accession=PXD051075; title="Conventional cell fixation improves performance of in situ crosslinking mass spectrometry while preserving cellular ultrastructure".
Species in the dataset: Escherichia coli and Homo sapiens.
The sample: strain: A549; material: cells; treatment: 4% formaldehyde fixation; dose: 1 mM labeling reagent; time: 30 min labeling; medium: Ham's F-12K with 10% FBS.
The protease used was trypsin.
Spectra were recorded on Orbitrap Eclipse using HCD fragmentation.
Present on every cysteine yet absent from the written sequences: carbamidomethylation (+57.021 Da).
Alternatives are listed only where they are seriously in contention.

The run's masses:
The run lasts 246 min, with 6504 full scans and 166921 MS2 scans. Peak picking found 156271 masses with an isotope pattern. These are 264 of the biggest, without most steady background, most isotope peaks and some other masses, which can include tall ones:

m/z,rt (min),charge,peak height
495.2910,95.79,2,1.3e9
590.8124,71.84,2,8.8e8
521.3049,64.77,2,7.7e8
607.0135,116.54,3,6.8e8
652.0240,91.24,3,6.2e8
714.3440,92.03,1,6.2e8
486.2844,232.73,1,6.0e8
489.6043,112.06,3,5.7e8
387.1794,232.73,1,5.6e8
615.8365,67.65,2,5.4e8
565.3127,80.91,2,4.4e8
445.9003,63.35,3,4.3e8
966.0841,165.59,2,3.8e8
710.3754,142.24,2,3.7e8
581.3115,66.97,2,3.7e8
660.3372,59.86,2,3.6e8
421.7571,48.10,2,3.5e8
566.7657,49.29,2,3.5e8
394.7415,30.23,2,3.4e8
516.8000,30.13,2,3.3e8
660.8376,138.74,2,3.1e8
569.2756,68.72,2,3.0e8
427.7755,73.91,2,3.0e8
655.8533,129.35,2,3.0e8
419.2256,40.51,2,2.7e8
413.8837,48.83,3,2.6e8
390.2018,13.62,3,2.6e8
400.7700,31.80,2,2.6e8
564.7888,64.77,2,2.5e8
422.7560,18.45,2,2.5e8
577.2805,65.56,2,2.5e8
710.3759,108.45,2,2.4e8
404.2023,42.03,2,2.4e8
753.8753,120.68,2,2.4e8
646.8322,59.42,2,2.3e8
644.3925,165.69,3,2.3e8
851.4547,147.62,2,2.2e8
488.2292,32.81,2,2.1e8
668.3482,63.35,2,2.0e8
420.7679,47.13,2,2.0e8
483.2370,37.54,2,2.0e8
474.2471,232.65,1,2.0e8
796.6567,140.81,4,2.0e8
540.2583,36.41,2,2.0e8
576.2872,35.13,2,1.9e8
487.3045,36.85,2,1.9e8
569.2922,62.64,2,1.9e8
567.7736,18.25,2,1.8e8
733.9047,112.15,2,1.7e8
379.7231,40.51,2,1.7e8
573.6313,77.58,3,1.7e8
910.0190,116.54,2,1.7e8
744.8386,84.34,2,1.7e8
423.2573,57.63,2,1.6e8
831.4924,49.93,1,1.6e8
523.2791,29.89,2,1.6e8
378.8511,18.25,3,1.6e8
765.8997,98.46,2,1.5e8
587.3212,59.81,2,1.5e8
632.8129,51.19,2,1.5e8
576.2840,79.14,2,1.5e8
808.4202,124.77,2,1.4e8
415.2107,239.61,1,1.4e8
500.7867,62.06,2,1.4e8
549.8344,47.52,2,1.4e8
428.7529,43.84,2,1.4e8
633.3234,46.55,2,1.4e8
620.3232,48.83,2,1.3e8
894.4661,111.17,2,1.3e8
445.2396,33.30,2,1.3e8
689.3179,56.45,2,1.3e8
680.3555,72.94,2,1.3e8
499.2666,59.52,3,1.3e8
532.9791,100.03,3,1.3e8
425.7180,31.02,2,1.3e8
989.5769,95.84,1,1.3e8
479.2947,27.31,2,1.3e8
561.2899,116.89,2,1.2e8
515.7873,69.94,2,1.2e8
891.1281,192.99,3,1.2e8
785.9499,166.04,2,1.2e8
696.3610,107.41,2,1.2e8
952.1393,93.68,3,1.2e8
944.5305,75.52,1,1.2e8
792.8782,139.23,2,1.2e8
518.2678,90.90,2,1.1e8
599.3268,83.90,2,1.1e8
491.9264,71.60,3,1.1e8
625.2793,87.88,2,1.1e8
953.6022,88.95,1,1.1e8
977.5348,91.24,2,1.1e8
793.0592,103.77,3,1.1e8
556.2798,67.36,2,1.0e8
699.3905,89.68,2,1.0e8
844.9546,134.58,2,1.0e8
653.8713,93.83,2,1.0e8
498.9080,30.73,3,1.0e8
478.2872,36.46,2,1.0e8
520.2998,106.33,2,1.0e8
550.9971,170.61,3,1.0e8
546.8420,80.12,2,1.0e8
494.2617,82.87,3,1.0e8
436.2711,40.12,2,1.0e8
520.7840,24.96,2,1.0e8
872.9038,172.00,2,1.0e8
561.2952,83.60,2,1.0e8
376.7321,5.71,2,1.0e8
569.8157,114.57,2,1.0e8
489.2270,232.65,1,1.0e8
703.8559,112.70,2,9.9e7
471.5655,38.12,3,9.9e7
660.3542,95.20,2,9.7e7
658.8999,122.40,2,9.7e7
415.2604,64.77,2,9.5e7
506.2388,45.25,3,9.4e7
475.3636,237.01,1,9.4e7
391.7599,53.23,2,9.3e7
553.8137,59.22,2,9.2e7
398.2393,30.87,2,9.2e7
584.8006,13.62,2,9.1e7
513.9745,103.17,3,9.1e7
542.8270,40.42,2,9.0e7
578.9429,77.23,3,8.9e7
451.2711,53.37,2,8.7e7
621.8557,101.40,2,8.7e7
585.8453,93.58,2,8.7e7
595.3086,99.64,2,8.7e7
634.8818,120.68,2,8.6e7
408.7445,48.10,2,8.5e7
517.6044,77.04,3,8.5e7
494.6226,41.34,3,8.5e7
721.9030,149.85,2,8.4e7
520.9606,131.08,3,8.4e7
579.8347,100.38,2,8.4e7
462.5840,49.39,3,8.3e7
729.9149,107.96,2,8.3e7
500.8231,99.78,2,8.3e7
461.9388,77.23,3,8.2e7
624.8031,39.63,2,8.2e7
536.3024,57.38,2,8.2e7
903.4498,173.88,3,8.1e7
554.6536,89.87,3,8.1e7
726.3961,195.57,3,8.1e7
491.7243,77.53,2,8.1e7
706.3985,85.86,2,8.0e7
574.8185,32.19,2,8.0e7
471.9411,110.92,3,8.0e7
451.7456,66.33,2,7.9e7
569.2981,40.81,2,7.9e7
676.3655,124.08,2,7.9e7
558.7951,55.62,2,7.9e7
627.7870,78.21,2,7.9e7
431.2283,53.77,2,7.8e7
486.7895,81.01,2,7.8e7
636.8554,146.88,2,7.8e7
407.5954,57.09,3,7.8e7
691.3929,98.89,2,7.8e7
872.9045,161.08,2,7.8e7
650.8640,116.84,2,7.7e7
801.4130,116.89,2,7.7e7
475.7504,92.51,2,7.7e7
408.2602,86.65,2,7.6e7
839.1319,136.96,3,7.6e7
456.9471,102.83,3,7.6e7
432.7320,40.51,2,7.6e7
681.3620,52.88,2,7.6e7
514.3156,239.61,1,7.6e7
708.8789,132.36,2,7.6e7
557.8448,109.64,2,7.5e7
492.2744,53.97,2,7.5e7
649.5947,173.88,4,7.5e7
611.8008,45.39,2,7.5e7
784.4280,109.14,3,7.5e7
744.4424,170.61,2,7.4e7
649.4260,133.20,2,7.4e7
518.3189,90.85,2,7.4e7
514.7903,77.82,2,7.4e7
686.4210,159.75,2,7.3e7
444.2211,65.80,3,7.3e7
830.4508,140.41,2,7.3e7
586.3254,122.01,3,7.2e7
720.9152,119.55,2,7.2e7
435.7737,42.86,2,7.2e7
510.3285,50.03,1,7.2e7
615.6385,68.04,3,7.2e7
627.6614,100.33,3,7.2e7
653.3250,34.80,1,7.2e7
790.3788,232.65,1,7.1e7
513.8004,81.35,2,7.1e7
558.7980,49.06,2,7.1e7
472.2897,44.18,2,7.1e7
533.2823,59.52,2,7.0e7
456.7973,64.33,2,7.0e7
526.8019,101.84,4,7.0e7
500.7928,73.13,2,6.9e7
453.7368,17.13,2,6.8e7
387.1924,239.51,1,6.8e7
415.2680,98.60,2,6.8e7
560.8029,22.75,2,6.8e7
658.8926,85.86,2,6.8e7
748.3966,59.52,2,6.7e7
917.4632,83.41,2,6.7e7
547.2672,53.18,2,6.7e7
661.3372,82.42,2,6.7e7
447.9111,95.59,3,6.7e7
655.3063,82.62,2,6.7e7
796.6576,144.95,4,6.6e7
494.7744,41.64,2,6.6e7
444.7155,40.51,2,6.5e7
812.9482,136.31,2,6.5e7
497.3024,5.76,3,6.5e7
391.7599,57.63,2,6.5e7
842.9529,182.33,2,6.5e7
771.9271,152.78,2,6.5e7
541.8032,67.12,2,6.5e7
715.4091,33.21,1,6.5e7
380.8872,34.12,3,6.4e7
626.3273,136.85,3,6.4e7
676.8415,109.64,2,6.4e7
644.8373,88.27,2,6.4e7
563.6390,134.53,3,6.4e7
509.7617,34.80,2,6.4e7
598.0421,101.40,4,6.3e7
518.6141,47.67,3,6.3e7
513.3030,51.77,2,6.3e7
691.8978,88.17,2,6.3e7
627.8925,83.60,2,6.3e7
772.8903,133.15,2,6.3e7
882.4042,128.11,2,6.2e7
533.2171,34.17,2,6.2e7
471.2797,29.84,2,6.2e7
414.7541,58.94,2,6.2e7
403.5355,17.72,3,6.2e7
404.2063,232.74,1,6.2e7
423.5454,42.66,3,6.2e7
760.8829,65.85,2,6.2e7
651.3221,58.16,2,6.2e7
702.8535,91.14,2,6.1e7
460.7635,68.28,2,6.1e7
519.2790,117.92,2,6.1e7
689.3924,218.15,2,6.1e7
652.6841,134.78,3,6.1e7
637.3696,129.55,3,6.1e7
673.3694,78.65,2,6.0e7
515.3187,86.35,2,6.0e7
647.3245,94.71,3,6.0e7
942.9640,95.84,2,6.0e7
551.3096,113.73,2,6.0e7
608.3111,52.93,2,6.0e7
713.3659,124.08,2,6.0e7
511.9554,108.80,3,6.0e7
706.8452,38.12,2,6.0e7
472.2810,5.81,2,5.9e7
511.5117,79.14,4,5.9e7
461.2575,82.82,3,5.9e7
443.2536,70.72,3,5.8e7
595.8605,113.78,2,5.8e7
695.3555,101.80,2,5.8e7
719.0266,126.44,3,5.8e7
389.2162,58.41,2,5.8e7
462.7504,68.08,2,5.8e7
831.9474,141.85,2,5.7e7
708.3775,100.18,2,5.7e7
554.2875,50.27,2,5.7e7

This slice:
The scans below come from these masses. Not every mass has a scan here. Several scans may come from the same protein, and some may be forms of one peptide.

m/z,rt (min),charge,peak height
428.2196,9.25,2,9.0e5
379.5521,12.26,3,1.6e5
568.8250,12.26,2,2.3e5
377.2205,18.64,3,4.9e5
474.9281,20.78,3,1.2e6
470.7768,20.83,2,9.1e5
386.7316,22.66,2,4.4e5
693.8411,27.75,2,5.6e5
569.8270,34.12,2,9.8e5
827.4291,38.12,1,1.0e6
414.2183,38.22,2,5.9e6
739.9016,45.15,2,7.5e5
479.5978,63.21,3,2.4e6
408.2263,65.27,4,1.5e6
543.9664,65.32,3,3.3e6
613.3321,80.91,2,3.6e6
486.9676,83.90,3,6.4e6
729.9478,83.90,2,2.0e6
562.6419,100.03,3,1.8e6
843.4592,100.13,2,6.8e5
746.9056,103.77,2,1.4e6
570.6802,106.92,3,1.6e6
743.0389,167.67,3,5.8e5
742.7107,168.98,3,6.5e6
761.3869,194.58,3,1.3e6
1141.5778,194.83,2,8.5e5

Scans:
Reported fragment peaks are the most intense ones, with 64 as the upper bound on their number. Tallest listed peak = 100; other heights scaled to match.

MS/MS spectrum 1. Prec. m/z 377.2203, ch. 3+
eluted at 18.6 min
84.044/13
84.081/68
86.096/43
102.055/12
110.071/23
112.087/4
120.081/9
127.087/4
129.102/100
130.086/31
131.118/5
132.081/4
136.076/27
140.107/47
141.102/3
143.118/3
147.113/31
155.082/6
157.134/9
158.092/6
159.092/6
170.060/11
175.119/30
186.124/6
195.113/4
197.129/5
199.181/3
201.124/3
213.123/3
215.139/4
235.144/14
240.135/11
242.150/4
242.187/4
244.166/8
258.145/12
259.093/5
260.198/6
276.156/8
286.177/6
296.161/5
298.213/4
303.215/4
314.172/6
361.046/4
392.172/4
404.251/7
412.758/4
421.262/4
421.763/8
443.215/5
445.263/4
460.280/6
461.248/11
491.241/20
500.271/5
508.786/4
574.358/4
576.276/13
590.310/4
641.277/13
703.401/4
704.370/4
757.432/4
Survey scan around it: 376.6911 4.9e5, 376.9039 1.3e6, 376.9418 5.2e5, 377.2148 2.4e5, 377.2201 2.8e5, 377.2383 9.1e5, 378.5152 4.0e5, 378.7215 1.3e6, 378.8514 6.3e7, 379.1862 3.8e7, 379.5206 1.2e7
Fragment annotation: y1 +K (147.11), y2 +E (276.16), y3 +K (404.25), y5 +AV (574.36), y6 +E (703.40), y8²⁺ +K[Propionyl]E (508.79), b2 +IK[Propionyl] (298.21), b5²⁺ +EEA (314.17), y1-H2O (129.10), y1-NH3 (130.09), y2-H2O (258.15), y8-NH3²⁺ (500.27), internal K[Propionyl]EE (443.22), Imm-E-H2O (84.04), Imm-K-NH3 (84.08), Imm-L/I (86.10), Imm-E (102.06)
Proposed peptides:
  IK[Propionyl]EEAVKEK - 70%
  IKEEAVK[Propionyl]EK - 15%
The site of the modification is ambiguous.
From: Ribosomal L1 domain-containing protein 1 (RSL1D1, O76021)

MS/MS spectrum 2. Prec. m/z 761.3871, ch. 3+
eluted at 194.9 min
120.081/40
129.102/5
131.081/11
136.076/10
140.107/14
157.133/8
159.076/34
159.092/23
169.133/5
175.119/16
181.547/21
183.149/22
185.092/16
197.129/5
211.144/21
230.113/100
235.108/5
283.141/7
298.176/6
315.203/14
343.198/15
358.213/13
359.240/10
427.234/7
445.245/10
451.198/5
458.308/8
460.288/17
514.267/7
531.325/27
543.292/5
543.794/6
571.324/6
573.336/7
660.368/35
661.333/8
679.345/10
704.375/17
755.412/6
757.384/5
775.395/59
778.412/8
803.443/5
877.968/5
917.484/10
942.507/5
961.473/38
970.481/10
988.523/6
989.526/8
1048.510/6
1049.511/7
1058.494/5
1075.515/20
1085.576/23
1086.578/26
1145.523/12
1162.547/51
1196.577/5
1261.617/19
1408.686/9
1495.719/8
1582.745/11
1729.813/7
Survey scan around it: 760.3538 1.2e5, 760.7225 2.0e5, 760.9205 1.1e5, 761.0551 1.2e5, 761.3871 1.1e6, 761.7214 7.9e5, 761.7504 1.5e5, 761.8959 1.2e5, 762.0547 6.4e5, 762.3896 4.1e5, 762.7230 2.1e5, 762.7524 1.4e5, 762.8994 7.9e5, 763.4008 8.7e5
Fragment annotation: y1 +R (175.12), y2 +K[Propionyl] (359.24), y3 +T (460.29), y4 +A (531.33), y5 +E (660.37), y6 +D (775.40), y7 +W (961.47), y8 +N (1075.52), y9 +S (1162.55), y10 +V (1261.62), y11 +F (1408.69), y12 +S (1495.72), y13 +S (1582.75), y14 +F (1729.81), y16²⁺ +PI (970.48), b2 +SA (159.08), b3 +A (230.11), b4 +L (343.20), y6-H2O (757.38), y8-NH3 (1058.49), y9-NH3 (1145.52), a2 (131.08), a4 (315.20), internal LP-CO (183.15), internal LP (211.14), internal FS (235.11), internal PIF (358.21), internal PIFS (445.25), internal PIFSSF (679.35), Imm-F (120.08), Imm-W (159.09)
Proposed peptides:
  SAALPIFSSFVSNWDEATK[Propionyl]R - 90%
From: Ribosomal L1 domain-containing protein 1 (RSL1D1, O76021)

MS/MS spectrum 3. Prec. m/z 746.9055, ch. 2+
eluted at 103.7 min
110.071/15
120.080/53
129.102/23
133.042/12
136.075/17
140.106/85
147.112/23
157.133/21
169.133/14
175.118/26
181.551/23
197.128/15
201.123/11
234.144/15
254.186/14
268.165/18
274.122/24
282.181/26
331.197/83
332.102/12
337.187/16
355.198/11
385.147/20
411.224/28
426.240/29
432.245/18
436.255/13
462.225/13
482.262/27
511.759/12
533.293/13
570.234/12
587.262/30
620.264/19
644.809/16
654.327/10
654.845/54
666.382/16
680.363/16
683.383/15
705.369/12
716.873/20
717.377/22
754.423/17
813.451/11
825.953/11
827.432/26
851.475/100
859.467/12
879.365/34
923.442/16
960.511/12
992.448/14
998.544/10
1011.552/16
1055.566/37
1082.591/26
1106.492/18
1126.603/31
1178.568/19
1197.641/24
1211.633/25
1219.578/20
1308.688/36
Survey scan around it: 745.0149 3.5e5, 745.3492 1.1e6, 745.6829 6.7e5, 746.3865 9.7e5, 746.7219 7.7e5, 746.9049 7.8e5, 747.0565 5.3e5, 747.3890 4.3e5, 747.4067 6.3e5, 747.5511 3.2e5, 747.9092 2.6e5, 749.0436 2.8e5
Fragment annotation: y1 +K (147.11), y2 +S (234.14), y3 +P (331.20), y4 +T (432.25), y5 +T (533.29), y6 +F (680.36), y7 +F (827.43), y8 +K[Propionyl] (1011.55), y9 +A (1082.59), y10 +E (1211.63), y11 +P (1308.69), y11²⁺ (654.85), b2 +K[Propionyl]P (282.18), b3 +E (411.22), b4 +A (482.26), b5 +K[Propionyl] (666.38), b6 +F (813.45), b7 +F (960.51), y1-H2O (129.10), a1 (157.13), a2 (254.19), Imm-F (120.08)
Proposed peptides:
  K[Propionyl]PEAK[Propionyl]FFTTPSK - 85%
From: Ribosomal L1 domain-containing protein 1 (RSL1D1, O76021)

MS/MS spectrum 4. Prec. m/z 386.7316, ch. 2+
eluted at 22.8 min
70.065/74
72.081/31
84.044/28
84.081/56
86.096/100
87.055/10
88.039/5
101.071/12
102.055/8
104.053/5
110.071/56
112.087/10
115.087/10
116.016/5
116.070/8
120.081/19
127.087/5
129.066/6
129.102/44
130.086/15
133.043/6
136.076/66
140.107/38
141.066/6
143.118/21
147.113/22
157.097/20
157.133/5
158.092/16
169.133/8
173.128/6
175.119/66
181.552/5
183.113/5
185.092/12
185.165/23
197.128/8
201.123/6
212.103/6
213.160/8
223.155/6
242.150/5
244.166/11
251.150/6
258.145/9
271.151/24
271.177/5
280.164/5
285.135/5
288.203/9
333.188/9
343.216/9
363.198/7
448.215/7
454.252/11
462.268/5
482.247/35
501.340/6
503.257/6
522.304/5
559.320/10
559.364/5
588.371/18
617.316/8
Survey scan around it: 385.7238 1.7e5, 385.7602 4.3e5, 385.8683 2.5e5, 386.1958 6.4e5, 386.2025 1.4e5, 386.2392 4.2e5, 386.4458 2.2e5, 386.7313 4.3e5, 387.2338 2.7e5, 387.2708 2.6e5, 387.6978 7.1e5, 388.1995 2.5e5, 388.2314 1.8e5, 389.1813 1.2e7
Fragment annotation: y1 +K (147.11), y4 +LGK[Propionyl] (501.34), y5 +S (588.37), y6²⁺ +P (343.22), b2 +SP (185.09), y1-H2O (129.10), y1-NH3 (130.09), a2 (157.10), internal SLG (258.15), Imm-P (70.07), Imm-K-NH3 (84.08), Imm-L/I (86.10)
Proposed peptides:
  SPSLGK[Propionyl]K - 60%
From: Ribosomal L1 domain-containing protein 1 (RSL1D1, O76021), if the peptide is right

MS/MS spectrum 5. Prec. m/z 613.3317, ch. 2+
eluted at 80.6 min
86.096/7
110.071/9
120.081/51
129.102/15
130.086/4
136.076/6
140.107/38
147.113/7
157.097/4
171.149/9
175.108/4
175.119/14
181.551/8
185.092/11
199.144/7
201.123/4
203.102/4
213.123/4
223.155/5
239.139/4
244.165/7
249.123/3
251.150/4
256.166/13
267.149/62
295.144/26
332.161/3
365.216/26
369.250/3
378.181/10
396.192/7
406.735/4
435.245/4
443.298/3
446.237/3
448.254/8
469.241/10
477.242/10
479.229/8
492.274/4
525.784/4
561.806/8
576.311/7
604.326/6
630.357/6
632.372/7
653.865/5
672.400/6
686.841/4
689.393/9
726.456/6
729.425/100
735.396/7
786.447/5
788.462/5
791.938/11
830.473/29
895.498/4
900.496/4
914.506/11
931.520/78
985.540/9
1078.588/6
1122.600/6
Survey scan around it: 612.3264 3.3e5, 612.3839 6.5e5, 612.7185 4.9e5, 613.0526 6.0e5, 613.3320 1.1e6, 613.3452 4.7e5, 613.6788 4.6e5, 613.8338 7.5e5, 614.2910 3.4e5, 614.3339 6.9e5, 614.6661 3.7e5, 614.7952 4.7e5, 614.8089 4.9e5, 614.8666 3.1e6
Fragment annotation: y1 +R (175.12), y5 (632.37), y6 +P (729.43), y6²⁺ (365.22), y7 +T (830.47), y8 +T (931.52), y9 +F (1078.59), b2 +FF (295.14), b3 +T (396.19), y7-H2O²⁺ (406.74), b3-H2O (378.18), b4-H2O (479.23), a2 (267.15), precursor-H2O²⁺ (604.33), internal PS-CO (157.10), internal TT-CO (175.11), internal PS (185.09), internal TT (203.10), internal FT (249.12), Imm-F (120.08)
Proposed peptides:
  FFTTPSK[Propionyl]SVR - 90%
From: Ribosomal L1 domain-containing protein 1 (RSL1D1, O76021)

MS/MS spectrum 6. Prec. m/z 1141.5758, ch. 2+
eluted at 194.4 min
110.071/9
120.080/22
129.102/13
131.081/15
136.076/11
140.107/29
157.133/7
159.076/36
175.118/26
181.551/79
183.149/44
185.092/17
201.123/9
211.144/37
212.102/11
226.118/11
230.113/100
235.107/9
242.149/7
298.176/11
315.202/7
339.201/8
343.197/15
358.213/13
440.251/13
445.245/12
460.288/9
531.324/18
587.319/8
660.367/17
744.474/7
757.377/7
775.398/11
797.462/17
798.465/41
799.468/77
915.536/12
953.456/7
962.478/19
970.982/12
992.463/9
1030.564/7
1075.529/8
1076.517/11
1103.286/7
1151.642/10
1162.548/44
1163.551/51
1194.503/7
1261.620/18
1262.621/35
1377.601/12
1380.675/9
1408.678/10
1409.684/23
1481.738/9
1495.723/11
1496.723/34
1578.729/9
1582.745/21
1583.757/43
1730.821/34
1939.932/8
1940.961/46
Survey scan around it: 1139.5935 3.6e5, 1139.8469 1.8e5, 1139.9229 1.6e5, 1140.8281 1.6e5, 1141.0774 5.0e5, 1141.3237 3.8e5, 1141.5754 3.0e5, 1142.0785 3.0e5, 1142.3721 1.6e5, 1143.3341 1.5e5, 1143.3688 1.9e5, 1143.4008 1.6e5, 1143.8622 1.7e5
The same neutral mass as scan 2, at another charge. The peaks in common include scan 2's y5, y6, y8, y9, y10, y11, y12 and y13.
Fragment annotation: y1 +R (175.12), y3 +TK[Propionyl] (460.29), y4 +A (531.32), y5 +E (660.37), y6 +D (775.40), y8 +NW (1075.53), y9 +S (1162.55), y10 +V (1261.62), y11 +F (1408.68), y12 +S (1495.72), y13 +S (1582.75), y16 +PIF (1939.93), b2 +SA (159.08), b3 +A (230.11), b4 +L (343.20), b5 +P (440.25), y6-H2O (757.38), b3-H2O (212.10), a2 (131.08), a4 (315.20), internal PIF (358.21), internal PIFS (445.25), Imm-F (120.08), y9 M+1 (1163.55)
Proposed peptides:
  SAALPIFSSFVSNWDEATK[Propionyl]R - 90%
From: Ribosomal L1 domain-containing protein 1 (RSL1D1, O76021)

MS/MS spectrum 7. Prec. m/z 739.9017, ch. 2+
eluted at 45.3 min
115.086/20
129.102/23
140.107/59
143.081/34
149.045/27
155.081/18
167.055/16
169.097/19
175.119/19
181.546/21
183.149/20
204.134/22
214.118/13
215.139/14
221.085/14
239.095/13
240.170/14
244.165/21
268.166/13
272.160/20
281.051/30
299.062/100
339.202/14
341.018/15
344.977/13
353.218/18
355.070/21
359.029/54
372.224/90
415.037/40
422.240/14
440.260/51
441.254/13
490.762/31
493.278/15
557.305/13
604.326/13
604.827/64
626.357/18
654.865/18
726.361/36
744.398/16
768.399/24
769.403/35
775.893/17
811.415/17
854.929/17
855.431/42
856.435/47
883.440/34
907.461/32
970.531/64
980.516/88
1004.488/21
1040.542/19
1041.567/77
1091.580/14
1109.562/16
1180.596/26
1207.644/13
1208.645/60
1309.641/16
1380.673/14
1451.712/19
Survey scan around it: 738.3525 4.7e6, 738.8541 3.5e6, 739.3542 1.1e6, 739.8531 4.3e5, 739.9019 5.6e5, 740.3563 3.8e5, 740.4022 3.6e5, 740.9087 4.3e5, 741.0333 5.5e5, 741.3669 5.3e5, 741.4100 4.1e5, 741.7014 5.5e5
Fragment annotation: y1 +R (175.12), y5 (557.31), y7 +PN (768.40), y8 +S (855.43), b2 +K[Propionyl]S (272.16), b4-H2O (422.24), a2 (244.17)
Proposed peptides:
  K[Propionyl]SPAK[Propionyl]SPNPSTPR - 40%
From: Ribosomal L1 domain-containing protein 1 (RSL1D1, O76021), if the peptide is right

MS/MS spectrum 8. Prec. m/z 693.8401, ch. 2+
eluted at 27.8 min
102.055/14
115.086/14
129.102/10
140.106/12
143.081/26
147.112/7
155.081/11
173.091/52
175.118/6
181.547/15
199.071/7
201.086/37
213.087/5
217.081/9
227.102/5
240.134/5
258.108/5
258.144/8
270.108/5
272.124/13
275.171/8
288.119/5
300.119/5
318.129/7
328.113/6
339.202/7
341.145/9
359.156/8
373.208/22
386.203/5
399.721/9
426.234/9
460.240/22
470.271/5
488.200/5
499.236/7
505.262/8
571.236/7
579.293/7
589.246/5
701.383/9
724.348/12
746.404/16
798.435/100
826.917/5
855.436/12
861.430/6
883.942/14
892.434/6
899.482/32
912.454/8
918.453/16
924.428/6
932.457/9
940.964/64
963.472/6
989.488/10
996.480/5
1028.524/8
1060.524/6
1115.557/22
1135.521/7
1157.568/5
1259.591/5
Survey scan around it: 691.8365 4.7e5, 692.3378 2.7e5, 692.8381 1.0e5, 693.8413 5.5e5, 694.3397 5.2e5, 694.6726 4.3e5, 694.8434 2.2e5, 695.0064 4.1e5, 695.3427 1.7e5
Fragment annotation: y1 +K (147.11), y3 +PE (373.21), y4 +S (460.24), y6 +GK[Propionyl] (701.38), y7 +P (798.44), y7²⁺ (399.72), y8 +T (899.48), y9 +E (1028.52), y10 +S (1115.56), b2 +AA (143.08), b3 +E (272.12), b4 +S (359.16), b5 +E (488.20), b6 +T (589.25), y1-H2O (129.10), y2-H2O (258.14), b4-H2O (341.15), b6-H2O (571.24), a2 (115.09), internal PG (155.08), internal AE-CO (173.09), internal ES-H2O (199.07), internal AE (201.09), internal ES (217.08), internal PE (227.10), internal AES-H2O (270.11), internal AES (288.12), internal SET-H2O (300.12), internal SET (318.13), internal PGK[Propionyl] (339.20), internal PGK[Propionyl]S (426.23), Imm-E (102.06)
Proposed peptides:
  AAESETPGK[Propionyl]SPEK - 90%
From: Ribosomal L1 domain-containing protein 1 (RSL1D1, O76021)

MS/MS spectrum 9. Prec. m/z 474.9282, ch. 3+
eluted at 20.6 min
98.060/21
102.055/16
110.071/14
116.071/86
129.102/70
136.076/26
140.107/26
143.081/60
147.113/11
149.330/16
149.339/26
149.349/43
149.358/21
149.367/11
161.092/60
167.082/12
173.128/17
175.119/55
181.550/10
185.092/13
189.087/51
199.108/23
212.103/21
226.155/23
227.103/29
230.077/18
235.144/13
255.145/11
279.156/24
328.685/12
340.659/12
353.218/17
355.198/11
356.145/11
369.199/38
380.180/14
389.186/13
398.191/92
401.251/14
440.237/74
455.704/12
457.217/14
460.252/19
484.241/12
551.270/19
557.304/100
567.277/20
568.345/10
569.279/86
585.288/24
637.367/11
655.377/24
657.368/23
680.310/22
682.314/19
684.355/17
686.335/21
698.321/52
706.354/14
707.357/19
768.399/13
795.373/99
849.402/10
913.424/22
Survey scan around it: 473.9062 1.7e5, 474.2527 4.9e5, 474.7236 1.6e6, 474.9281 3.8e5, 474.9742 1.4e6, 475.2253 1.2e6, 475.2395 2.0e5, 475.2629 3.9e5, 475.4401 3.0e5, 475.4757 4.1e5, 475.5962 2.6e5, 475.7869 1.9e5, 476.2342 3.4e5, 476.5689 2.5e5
Fragment annotation: y1 +R (175.12), y4 +STP (460.25), y5 +P (557.30), y5²⁺ (279.16), y7 +PN (768.40), b5 (568.35), b6 +S (655.38), y2-NH3 (255.15), b2-NH3 (199.11), b6-H2O (637.37)
Proposed peptides:
  KSPAK[Propionyl]SPNPSTPR - 40%
From: Ribosomal L1 domain-containing protein 1 (RSL1D1, O76021), if the peptide is right

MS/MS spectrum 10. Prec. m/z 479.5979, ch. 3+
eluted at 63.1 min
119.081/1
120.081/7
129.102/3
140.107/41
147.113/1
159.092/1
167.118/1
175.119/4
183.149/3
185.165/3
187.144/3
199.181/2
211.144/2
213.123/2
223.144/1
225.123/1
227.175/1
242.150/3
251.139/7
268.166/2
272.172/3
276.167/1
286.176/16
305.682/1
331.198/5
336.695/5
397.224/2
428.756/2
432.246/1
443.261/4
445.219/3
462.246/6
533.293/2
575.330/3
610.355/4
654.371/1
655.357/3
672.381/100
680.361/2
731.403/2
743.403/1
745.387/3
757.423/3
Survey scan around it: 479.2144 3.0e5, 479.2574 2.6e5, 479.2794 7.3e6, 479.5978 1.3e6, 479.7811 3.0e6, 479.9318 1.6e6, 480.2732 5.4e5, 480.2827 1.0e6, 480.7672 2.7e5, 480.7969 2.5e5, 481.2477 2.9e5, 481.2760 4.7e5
Fragment annotation: y1 +K (147.11), y3 +PS (331.20), y4 +T (432.25), y5 +T (533.29), y6 +F (680.36), b5 (610.36), b5²⁺ (305.68), b6 +F (757.42), y1-H2O (129.10), Imm-F (120.08)
Proposed peptides:
  K[Propionyl]PEAKFFTTPSK - 30%
  KPEAK[Propionyl]FFTTPSK - 10%
The site of the modification is ambiguous.
From: Ribosomal L1 domain-containing protein 1 (RSL1D1, O76021), if the peptide is right

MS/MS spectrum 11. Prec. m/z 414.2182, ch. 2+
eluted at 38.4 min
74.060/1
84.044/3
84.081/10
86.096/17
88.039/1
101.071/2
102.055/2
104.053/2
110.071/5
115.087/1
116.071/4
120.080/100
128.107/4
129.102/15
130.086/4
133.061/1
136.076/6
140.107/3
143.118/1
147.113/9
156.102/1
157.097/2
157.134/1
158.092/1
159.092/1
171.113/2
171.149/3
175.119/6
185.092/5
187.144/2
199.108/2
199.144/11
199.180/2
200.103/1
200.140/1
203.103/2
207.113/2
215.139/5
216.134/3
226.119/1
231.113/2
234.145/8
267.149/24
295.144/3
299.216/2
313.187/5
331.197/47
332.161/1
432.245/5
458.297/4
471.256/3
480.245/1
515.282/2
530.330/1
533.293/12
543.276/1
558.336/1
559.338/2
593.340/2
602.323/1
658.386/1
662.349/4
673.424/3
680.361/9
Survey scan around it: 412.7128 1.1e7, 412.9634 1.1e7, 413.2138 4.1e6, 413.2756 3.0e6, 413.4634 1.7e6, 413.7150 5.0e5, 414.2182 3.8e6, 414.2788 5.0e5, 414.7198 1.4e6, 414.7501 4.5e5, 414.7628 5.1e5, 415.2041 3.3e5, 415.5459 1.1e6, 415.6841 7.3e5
Relative to scan 5, the neutral mass is about 398.23 Da lighter. Recurring here: that scan's b2. Moved by the same mass: scan 5's y5 to 234.15 (y2 here), y6 to 331.20 (y3 here), y7 to 432.25 (y4 here), y8 to 533.29 (y5 here), y9 to 680.36 (y6 here).
Fragment annotation: y1 +K (147.11), y2 +S (234.15), y3 +P (331.20), y4 +T (432.25), y5 +T (533.29), y5²⁺ (267.15), y6 +F (680.36), b2 +FF (295.14), y1-H2O (129.10), y1-NH3 (130.09), y2-H2O (216.13), y3-H2O (313.19), y5-H2O (515.28), y6-H2O (662.35), internal PS-CO (157.10), internal TP-CO (171.11), internal PS (185.09), internal TP (199.11), internal TT (203.10), Imm-T (74.06), Imm-K-NH3 (84.08), Imm-F (120.08)
Proposed peptides:
  FFTTPSK - 99%
From: Ribosomal L1 domain-containing protein 1 (RSL1D1, O76021)

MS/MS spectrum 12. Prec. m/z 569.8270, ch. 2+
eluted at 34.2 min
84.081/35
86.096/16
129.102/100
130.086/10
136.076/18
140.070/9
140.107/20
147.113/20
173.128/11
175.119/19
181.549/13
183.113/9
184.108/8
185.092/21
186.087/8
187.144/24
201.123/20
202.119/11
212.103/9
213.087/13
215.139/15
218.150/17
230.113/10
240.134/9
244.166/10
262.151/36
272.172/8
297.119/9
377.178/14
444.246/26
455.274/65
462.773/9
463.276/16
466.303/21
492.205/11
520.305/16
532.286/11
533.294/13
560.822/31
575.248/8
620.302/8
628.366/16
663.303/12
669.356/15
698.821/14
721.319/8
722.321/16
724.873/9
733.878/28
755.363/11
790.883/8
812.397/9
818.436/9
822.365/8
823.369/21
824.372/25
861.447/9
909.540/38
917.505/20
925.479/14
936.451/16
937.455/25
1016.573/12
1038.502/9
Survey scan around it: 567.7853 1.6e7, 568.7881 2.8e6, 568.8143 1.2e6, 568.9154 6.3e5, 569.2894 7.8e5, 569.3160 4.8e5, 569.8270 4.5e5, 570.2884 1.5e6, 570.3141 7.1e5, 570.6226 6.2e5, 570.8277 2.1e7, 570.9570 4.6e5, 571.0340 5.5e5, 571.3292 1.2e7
Fragment annotation: y1 +K (147.11), y2 +A (218.15), y4 +PE (444.25), y5 +K[Propionyl] (628.37), y7 +PK[Propionyl] (909.54), y7²⁺ (455.27), b2 +QT (230.11), y1-H2O (129.10), y1-NH3 (130.09), y2-NH3 (201.12), b2-H2O (212.10), b2-NH3 (213.09), a2 (202.12), precursor-H2O²⁺ (560.82), internal PK[Propionyl]K[Propionyl] (466.30), Imm-K-NH3 (84.08)
Proposed peptides:
  QTPK[Propionyl]K[Propionyl]PEAK - 90%
From: Ribosomal L1 domain-containing protein 1 (RSL1D1, O76021)

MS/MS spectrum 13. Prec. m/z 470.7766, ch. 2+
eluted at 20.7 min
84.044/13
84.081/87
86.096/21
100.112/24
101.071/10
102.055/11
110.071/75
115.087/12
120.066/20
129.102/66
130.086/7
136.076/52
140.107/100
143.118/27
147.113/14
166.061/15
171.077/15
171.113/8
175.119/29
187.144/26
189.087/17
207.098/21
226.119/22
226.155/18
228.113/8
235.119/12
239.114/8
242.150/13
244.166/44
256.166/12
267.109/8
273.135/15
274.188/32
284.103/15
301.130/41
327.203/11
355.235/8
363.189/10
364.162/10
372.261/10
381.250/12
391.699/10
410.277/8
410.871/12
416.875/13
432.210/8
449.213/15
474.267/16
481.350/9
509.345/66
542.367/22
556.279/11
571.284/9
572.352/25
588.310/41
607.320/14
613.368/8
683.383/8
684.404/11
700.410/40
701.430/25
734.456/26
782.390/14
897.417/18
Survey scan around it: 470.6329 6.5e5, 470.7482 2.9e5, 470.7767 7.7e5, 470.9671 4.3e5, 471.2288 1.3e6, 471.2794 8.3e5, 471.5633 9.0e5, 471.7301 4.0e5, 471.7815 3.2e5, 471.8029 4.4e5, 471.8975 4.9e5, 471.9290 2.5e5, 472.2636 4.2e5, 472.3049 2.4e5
Fragment annotation: y1 +T (120.07), y2 +S (207.10), y4 +PQ (432.21), b2 +KP (226.16), b3 +K[Propionyl] (410.28), b4 +V (509.35), b6 +PQ (734.46), y1-H2O (102.06), y2-H2O (189.09), a4 (481.35), Imm-Q-NH3 (84.04), Imm-K-NH3 (84.08), Imm-Q (101.07)
Proposed peptides:
  KPK[Propionyl]VPQST - 40%
From: Ribosomal L1 domain-containing protein 1 (RSL1D1, O76021), if the peptide is right

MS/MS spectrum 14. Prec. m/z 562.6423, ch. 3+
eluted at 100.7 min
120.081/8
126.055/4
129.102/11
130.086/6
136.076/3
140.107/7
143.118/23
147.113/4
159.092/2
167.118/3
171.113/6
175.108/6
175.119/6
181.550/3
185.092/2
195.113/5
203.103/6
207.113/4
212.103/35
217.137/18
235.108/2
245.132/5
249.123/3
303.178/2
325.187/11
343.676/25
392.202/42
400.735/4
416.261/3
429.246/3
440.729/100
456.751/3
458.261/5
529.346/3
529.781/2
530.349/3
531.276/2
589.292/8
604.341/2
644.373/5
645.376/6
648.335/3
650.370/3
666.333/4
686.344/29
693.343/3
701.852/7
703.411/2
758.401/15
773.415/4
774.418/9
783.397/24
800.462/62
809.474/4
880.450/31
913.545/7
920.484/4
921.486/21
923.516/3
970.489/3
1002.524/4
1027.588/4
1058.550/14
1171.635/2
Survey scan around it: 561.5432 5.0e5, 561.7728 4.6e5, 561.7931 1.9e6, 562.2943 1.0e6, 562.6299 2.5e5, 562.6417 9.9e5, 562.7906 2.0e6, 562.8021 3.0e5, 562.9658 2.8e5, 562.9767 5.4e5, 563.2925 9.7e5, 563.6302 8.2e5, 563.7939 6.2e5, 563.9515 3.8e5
Fragment annotation: y1 +K (147.11), y5 (648.34), y8 +PEK[Propionyl] (1058.55), y8²⁺ (529.78), y9 +L (1171.64), y10²⁺ +K (650.37), y12²⁺ +SE (758.40), b2 +GL (171.11), y1-H2O (129.10), y1-NH3 (130.09), a2 (143.12), Imm-W (159.09)
Proposed peptides:
  GLSEKLPEK[Propionyl]WESVK - 40%
From: Ribosomal L1 domain-containing protein 1 (RSL1D1, O76021), if the peptide is right

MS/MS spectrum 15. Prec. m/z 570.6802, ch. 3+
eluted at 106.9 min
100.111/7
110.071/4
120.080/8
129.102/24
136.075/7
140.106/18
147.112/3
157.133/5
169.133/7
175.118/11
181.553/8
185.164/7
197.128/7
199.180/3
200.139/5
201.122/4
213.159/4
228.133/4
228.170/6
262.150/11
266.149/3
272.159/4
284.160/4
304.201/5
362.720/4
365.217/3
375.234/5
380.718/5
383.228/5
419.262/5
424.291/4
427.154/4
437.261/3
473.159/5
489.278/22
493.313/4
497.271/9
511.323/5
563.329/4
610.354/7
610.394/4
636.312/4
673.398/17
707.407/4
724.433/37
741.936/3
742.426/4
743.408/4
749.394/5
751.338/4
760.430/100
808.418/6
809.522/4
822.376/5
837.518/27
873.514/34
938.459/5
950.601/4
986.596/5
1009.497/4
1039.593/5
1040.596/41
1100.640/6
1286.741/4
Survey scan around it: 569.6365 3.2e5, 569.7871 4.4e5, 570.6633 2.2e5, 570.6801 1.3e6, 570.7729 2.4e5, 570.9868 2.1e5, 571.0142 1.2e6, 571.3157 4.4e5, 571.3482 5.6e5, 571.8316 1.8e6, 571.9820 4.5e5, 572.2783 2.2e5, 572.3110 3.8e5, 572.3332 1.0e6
Fragment annotation: y1 +R (175.12), y2 +S (262.15), y3 +L (375.23), y4 +N (489.28), y5 +K[Propionyl] (673.40), y6 +S (760.43), y6²⁺ (380.72), y7 +L (873.51), y7²⁺ (437.26), y8 +L (986.60), y9 +N (1100.64), y11 +SV (1286.74), y13²⁺ +PV (741.94), b2 +KV (228.17), b4 +PV (424.29), b5 +S (511.32), b6 +V (610.39), b7 +N (724.43), b7²⁺ (362.72), b8 +L (837.52), b8²⁺ (419.26), b9 +L (950.60), y6-H2O (742.43), y6-NH3 (743.41), b5-H2O (493.31), b7-NH3 (707.41), a8 (809.52), internal VP-CO (169.13), internal VP (197.13), internal NL-CO (200.14), internal LS (201.12), internal NL (228.13), internal PVS-H2O (266.15), internal SK[Propionyl] (272.16), internal PVS (284.16), internal VPVS (383.23), internal PVSVN (497.27), internal PVSVNL (610.35)
Proposed peptides:
  KVPVSVNLLSK[Propionyl]NLSR - 90%
From: Ribosomal L1 domain-containing protein 1 (RSL1D1, O76021)

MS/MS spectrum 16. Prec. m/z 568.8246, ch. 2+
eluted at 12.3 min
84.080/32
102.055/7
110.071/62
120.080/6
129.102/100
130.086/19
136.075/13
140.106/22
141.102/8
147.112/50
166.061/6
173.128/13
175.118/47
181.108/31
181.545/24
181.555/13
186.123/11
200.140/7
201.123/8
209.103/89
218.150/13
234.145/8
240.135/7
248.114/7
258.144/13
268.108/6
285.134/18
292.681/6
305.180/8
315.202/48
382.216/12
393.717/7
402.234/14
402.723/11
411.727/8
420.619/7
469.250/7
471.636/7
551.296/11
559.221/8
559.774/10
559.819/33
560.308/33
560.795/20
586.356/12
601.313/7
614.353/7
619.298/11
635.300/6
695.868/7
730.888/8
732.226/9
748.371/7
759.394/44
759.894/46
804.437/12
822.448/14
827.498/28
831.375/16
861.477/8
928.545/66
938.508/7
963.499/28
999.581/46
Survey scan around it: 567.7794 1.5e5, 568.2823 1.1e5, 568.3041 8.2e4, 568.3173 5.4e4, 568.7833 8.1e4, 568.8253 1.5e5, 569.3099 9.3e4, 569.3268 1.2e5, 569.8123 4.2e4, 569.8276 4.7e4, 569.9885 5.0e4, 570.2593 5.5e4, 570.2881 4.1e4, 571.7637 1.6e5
Fragment annotation: y1 +K (147.11), y2 +A (218.15), y3 +P (315.20), y4 +S (402.23), y5 +K[Propionyl] (586.36), y7 +GK[Propionyl] (827.50), y8 +T (928.55), y9 +A (999.58), b2 +HA (209.10), b5 +TGK[Propionyl] (551.30), b7 +K[Propionyl]S (822.45), b7²⁺ (411.73), y1-H2O (129.10), y1-NH3 (130.09), y2-H2O (200.14), y2-NH3 (201.12), b7-H2O (804.44), b7-H2O²⁺ (402.72), a2 (181.11), precursor-H2O²⁺ (559.82), precursor-NH3²⁺ (560.31), Imm-K-NH3 (84.08), Imm-H (110.07)
Proposed peptides:
  HATGK[Propionyl]K[Propionyl]SPAK - 90%
From: Ribosomal L1 domain-containing protein 1 (RSL1D1, O76021)

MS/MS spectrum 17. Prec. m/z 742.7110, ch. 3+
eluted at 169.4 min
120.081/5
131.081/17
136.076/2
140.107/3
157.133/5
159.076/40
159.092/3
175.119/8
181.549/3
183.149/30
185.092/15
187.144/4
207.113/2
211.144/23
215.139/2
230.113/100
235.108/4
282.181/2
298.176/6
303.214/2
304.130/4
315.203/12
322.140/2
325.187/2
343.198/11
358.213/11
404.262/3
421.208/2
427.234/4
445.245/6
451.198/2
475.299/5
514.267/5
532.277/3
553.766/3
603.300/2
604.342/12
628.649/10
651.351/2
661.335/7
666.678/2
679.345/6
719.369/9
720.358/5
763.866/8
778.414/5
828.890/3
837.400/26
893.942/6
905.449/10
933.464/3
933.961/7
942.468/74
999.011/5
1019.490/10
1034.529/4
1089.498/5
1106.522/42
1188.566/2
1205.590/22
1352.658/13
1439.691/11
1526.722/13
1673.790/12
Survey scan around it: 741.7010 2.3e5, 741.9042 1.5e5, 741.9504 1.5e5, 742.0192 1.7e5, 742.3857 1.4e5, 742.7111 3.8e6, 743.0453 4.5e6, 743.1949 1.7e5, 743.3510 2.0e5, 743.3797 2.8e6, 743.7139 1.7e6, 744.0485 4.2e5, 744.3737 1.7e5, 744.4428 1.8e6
Relative to scan 6, the neutral mass is about 56.03 Da lighter. The peaks in common include that scan's b2, b3, b4 and y1. Shifted by that mass: scan 6's y3 to 404.26, y4 to 475.30, y5 to 604.34, y6 to 719.37, y8 to 1019.49.
Fragment annotation: y1 +R (175.12), y2 +K (303.21), y3 +T (404.26), y4 +A (475.30), y5 +E (604.34), y6 +D (719.37), y7 +W (905.45), y8 +N (1019.49), y9 +S (1106.52), y9²⁺ (553.77), y10 +V (1205.59), y10²⁺ (603.30), y11 +F (1352.66), y12 +S (1439.69), y13 +S (1526.72), y13²⁺ (763.87), y14 +F (1673.79), y14²⁺ (837.40), y15²⁺ +I (893.94), y16²⁺ +P (942.47), y17²⁺ +L (999.01), y18²⁺ +A (1034.53), b2 +SA (159.08), b3 +A (230.11), b4 +L (343.20), y9-NH3 (1089.50), y10-NH3 (1188.57), y14-NH3²⁺ (828.89), y16-H2O²⁺ (933.46), y16-NH3²⁺ (933.96), b4-H2O (325.19), a2 (131.08), a4 (315.20), internal LP-CO (183.15), internal FS-CO (207.11), internal LP (211.14), internal FS (235.11), internal ALP (282.18), internal FSS-H2O (304.13), internal FSS (322.14), internal PIF (358.21), internal SSFV (421.21), internal PIFS (445.25), internal PIFSS (532.28), internal PIFSSF (679.35), Imm-F (120.08), Imm-W (159.09)
Proposed peptides:
  SAALPIFSSFVSNWDEATKR - 99%
From: Ribosomal L1 domain-containing protein 1 (RSL1D1, O76021)

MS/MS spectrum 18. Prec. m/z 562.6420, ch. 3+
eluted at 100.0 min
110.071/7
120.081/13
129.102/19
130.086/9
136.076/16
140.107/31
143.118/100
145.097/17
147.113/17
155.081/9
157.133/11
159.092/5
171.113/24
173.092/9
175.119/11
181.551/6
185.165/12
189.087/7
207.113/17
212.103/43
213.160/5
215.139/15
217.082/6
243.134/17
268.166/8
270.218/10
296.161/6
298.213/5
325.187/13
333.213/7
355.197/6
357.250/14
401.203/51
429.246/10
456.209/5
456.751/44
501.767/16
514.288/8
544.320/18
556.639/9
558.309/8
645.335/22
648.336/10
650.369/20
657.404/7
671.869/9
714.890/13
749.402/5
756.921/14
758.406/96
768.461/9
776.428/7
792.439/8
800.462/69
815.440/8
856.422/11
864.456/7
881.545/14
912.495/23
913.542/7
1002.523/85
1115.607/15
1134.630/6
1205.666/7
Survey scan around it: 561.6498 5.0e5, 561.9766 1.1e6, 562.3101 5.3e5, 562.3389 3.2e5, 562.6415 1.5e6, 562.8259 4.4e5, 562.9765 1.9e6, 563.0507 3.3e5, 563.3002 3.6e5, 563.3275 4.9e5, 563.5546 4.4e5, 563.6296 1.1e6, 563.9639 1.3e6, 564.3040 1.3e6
Fragment annotation: y1 +K (147.11), y3 +SV (333.21), y5 +WE (648.34), y6 +K (776.43), y8 +PE (1002.52), y8²⁺ (501.77), y9 +L (1115.61), y9²⁺ (558.31), y10²⁺ +K[Propionyl] (650.37), y11²⁺ +E (714.89), y12²⁺ +S (758.41), b2 +GL (171.11), y1-H2O (129.10), y1-NH3 (130.09), y12-H2O²⁺ (749.40), a2 (143.12), precursor-H2O³⁺ (556.64), internal PEK (355.20), internal SEK[Propionyl] (401.20), internal LSEK[Propionyl] (514.29), Imm-W (159.09)
Proposed peptides:
  GLSEK[Propionyl]LPEKWESVK - 90%
From: Ribosomal L1 domain-containing protein 1 (RSL1D1, O76021)

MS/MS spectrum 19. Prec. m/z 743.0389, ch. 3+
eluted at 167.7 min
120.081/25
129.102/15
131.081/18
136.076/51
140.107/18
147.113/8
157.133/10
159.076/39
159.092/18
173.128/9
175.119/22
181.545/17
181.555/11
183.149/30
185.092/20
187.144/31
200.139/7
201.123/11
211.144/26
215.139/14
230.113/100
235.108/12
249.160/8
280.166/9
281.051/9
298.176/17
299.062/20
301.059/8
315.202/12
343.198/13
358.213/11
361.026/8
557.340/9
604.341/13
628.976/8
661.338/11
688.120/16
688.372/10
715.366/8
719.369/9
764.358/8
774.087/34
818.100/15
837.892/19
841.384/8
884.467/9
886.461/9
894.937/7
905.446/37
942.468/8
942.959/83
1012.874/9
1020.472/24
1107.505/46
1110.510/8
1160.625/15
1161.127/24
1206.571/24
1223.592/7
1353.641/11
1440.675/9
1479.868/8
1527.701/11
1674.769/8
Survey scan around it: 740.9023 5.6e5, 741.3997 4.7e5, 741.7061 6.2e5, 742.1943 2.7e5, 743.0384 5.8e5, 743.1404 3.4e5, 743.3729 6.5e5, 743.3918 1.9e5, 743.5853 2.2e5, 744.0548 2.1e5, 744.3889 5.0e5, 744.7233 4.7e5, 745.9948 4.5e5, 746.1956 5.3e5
Compared with scan 17, the neutral mass is about 0.98 Da heavier. Shared peaks include scan 17's b2, b3, b4, y1, y5, y6 and y7. Moved by the same mass: that scan's y8 to 1020.47, y9 to 1107.51, y10 to 1206.57, y11 to 1353.64, y12 to 1440.68.
Fragment annotation: y1 +R (175.12), y5 (604.34), y6 +D (719.37), y7 +W (905.45), y8 +N[Deamidated] (1020.47), y9 +S (1107.51), y10 +V (1206.57), y11 +F (1353.64), y12 +S (1440.68), y13 +S (1527.70), y13²⁺ (764.36), y14 +F (1674.77), y14²⁺ (837.89), y16²⁺ +PI (942.96), b2 +SA (159.08), b3 +A (230.11), b4 +L (343.20), a2 (131.08), a4 (315.20), internal LP-CO (183.15), internal LP (211.14), internal FS (235.11), internal PIF (358.21), Imm-F (120.08), Imm-W (159.09)
Proposed peptides:
  SAALPIFSSFVSN[Deamidated]WDEATKR - 99%
From: Ribosomal L1 domain-containing protein 1 (RSL1D1, O76021)

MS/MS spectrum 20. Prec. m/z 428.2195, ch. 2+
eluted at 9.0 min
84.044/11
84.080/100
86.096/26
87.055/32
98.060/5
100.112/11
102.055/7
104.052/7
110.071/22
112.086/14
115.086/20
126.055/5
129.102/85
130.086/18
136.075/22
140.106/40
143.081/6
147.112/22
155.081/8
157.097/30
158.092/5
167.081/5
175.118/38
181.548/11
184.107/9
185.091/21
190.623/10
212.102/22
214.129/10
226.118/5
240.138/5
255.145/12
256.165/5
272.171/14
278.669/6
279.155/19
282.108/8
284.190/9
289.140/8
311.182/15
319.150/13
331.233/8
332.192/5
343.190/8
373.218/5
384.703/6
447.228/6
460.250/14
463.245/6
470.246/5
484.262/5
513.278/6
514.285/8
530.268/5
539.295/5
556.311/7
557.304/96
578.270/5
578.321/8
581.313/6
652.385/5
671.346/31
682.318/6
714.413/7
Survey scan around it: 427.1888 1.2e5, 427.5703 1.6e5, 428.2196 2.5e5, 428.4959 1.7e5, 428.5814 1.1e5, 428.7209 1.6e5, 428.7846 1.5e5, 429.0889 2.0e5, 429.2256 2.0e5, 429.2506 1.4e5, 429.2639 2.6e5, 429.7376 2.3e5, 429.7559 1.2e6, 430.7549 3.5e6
Fragment annotation: y1 +R (175.12), y2 +P (272.17), y3 +T (373.22), y4 +S (460.25), y5 +P (557.30), y5²⁺ (279.16), y6 +N (671.35), y7²⁺ +P (384.70), b2 +SP (185.09), y1-NH3 (158.09), y2-NH3 (255.15), y5-H2O (539.30), b2-H2O (167.08), b3-NH3 (282.11), a2 (157.10), Imm-N (87.06), Imm-R-NH3 (112.09)
Proposed peptides:
  SPNPSTPR - 99%
From: Ribosomal L1 domain-containing protein 1 (RSL1D1, O76021)

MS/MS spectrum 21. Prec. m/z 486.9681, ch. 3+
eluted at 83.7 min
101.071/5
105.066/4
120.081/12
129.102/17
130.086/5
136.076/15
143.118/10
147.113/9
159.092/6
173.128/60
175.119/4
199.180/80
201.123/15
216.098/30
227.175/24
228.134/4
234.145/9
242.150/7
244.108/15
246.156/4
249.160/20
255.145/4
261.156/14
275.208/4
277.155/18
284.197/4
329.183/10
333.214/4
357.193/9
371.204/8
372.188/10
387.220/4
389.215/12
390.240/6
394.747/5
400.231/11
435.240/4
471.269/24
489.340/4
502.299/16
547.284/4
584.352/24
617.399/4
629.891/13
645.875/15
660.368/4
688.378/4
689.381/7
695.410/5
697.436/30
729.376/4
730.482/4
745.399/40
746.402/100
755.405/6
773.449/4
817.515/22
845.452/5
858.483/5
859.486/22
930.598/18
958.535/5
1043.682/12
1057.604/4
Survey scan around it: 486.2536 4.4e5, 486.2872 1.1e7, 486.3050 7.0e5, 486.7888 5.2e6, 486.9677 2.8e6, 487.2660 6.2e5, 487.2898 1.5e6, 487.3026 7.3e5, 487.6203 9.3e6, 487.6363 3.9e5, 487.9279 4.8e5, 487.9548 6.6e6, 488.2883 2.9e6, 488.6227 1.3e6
Fragment annotation: y1 +K (147.11), y2 +K (275.21), y4 +TL (489.34), y5 +Q (617.40), y6 +L (730.48), y7 +S (817.52), y8 +I (930.60), y9 +I (1043.68), y11²⁺ +SQ (629.89), b2 +TV (201.12), y1-H2O (129.10), y1-NH3 (130.09), a2 (173.13), Imm-Q (101.07)
Proposed peptides:
  TVSQIISLQTLKK - 99%
From: Ribosomal L1 domain-containing protein 1 (RSL1D1, O76021)
Apparently also in the isolation window: LLGWIQNK/2 at m/z 486.29, with b2 (227.18), y2 (261.16), b3 (284.20), y3 (389.22), y4 (502.30), y5 (688.38), y6 (745.40), y7 (858.48)

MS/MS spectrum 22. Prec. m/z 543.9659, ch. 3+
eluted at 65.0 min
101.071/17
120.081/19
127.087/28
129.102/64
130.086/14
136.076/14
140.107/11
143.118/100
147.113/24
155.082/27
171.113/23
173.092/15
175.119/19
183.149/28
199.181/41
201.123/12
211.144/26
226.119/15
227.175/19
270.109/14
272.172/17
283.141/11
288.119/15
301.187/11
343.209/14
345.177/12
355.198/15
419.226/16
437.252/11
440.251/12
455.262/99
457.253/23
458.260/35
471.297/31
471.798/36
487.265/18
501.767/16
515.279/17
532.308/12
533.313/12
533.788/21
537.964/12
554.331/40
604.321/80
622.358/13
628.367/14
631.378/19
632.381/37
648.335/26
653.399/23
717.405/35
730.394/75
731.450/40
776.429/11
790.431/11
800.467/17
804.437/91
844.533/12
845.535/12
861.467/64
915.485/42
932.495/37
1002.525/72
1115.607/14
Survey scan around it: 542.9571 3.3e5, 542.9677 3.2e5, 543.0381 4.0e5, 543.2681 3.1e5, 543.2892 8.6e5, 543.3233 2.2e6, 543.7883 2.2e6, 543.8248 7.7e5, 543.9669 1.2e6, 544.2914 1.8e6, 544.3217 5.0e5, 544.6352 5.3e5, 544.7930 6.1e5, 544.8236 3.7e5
Compared with scan 18, this peptide measures about 56.03 Da lighter. Recurring here: that scan's b2, y1, y5, y6, y8, y8²⁺ and y9. Moved by the same mass, divided by the ion's charge: scan 18's y10²⁺ to 622.36, y12²⁺ to 730.39.
Fragment annotation: y1 +K (147.11), y5 (648.34), y6 +K (776.43), y8 +PE (1002.53), y8²⁺ (501.77), y9 +L (1115.61), y10²⁺ +K (622.36), y12²⁺ +SE (730.39), y12³⁺ (487.27), b2 +GL (171.11), b5 +SEK (515.28), b6 +L (628.37), y1-H2O (129.10), y1-NH3 (130.09), b8-NH3²⁺ (419.23), a2 (143.12), precursor-H2O³⁺ (537.96), internal SEK (345.18), internal PEK (355.20), internal LSEK (458.26)
Proposed peptides:
  GLSEKLPEKWESVK - 99%
From: Ribosomal L1 domain-containing protein 1 (RSL1D1, O76021)
Apparently also in the isolation window: GPQSLFNAPR/2 at m/z 543.79, with b2 (155.08), y1 (175.12), y2 (272.17), b3 (283.14), y3 (343.21), y4 (457.25), y5 (604.32), y6 (717.41), y7 (804.44), y8 (932.50)

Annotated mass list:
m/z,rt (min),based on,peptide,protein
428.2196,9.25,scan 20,SPNPSTPR,RSL1D1
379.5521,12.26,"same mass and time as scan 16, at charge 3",HATGK[Propionyl]K[Propionyl]SPAK,RSL1D1
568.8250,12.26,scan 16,HATGK[Propionyl]K[Propionyl]SPAK,RSL1D1
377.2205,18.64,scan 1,IK[Propionyl]EEAVKEK (site uncertain),RSL1D1
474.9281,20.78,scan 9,KSPAK[Propionyl]SPNPSTPR (only a guess),"RSL1D1, if the peptide is right"
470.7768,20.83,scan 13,KPK[Propionyl]VPQST (only a guess),"RSL1D1, if the peptide is right"
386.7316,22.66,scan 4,SPSLGK[Propionyl]K (uncertain),"RSL1D1, if the peptide is right"
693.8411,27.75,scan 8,AAESETPGK[Propionyl]SPEK,RSL1D1
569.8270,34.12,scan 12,QTPK[Propionyl]K[Propionyl]PEAK,RSL1D1
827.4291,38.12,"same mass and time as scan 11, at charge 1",FFTTPSK,RSL1D1
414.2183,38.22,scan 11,FFTTPSK,RSL1D1
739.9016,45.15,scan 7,K[Propionyl]SPAK[Propionyl]SPNPSTPR (only a guess),"RSL1D1, if the peptide is right"
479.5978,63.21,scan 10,K[Propionyl]PEAKFFTTPSK (only a guess),"RSL1D1, if the peptide is right"
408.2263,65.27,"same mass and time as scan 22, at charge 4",GLSEKLPEKWESVK,RSL1D1
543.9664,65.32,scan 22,GLSEKLPEKWESVK,RSL1D1
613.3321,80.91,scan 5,FFTTPSK[Propionyl]SVR,RSL1D1
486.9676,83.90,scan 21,TVSQIISLQTLKK,RSL1D1
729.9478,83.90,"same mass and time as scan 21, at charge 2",TVSQIISLQTLKK,RSL1D1
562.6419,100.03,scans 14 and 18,GLSEK[Propionyl]LPEKWESVK,RSL1D1
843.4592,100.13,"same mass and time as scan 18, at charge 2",GLSEK[Propionyl]LPEKWESVK,RSL1D1
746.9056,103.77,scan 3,K[Propionyl]PEAK[Propionyl]FFTTPSK,RSL1D1
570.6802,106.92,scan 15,KVPVSVNLLSK[Propionyl]NLSR,RSL1D1
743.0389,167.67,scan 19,SAALPIFSSFVSN[Deamidated]WDEATKR,RSL1D1
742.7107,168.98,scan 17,SAALPIFSSFVSNWDEATKR,RSL1D1
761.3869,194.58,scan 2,SAALPIFSSFVSNWDEATK[Propionyl]R,RSL1D1
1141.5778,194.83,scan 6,SAALPIFSSFVSNWDEATK[Propionyl]R,RSL1D1

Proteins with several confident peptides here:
- Scans 1, 2, 3, 5, 6, 8, 11, 12, 15, 16, 17, 18, 19, 20, 21 and 22: 12 peptides of Ribosomal L1 domain-containing protein 1 (RSL1D1, O76021). These scans cover residues 125-137, 178-192, 236-249, 258-277, 386-403, 418-430, 434-442 and 453-471 of its 490 residues. Scans 4, 7, 9, 10, 13 and 14 may belong here too.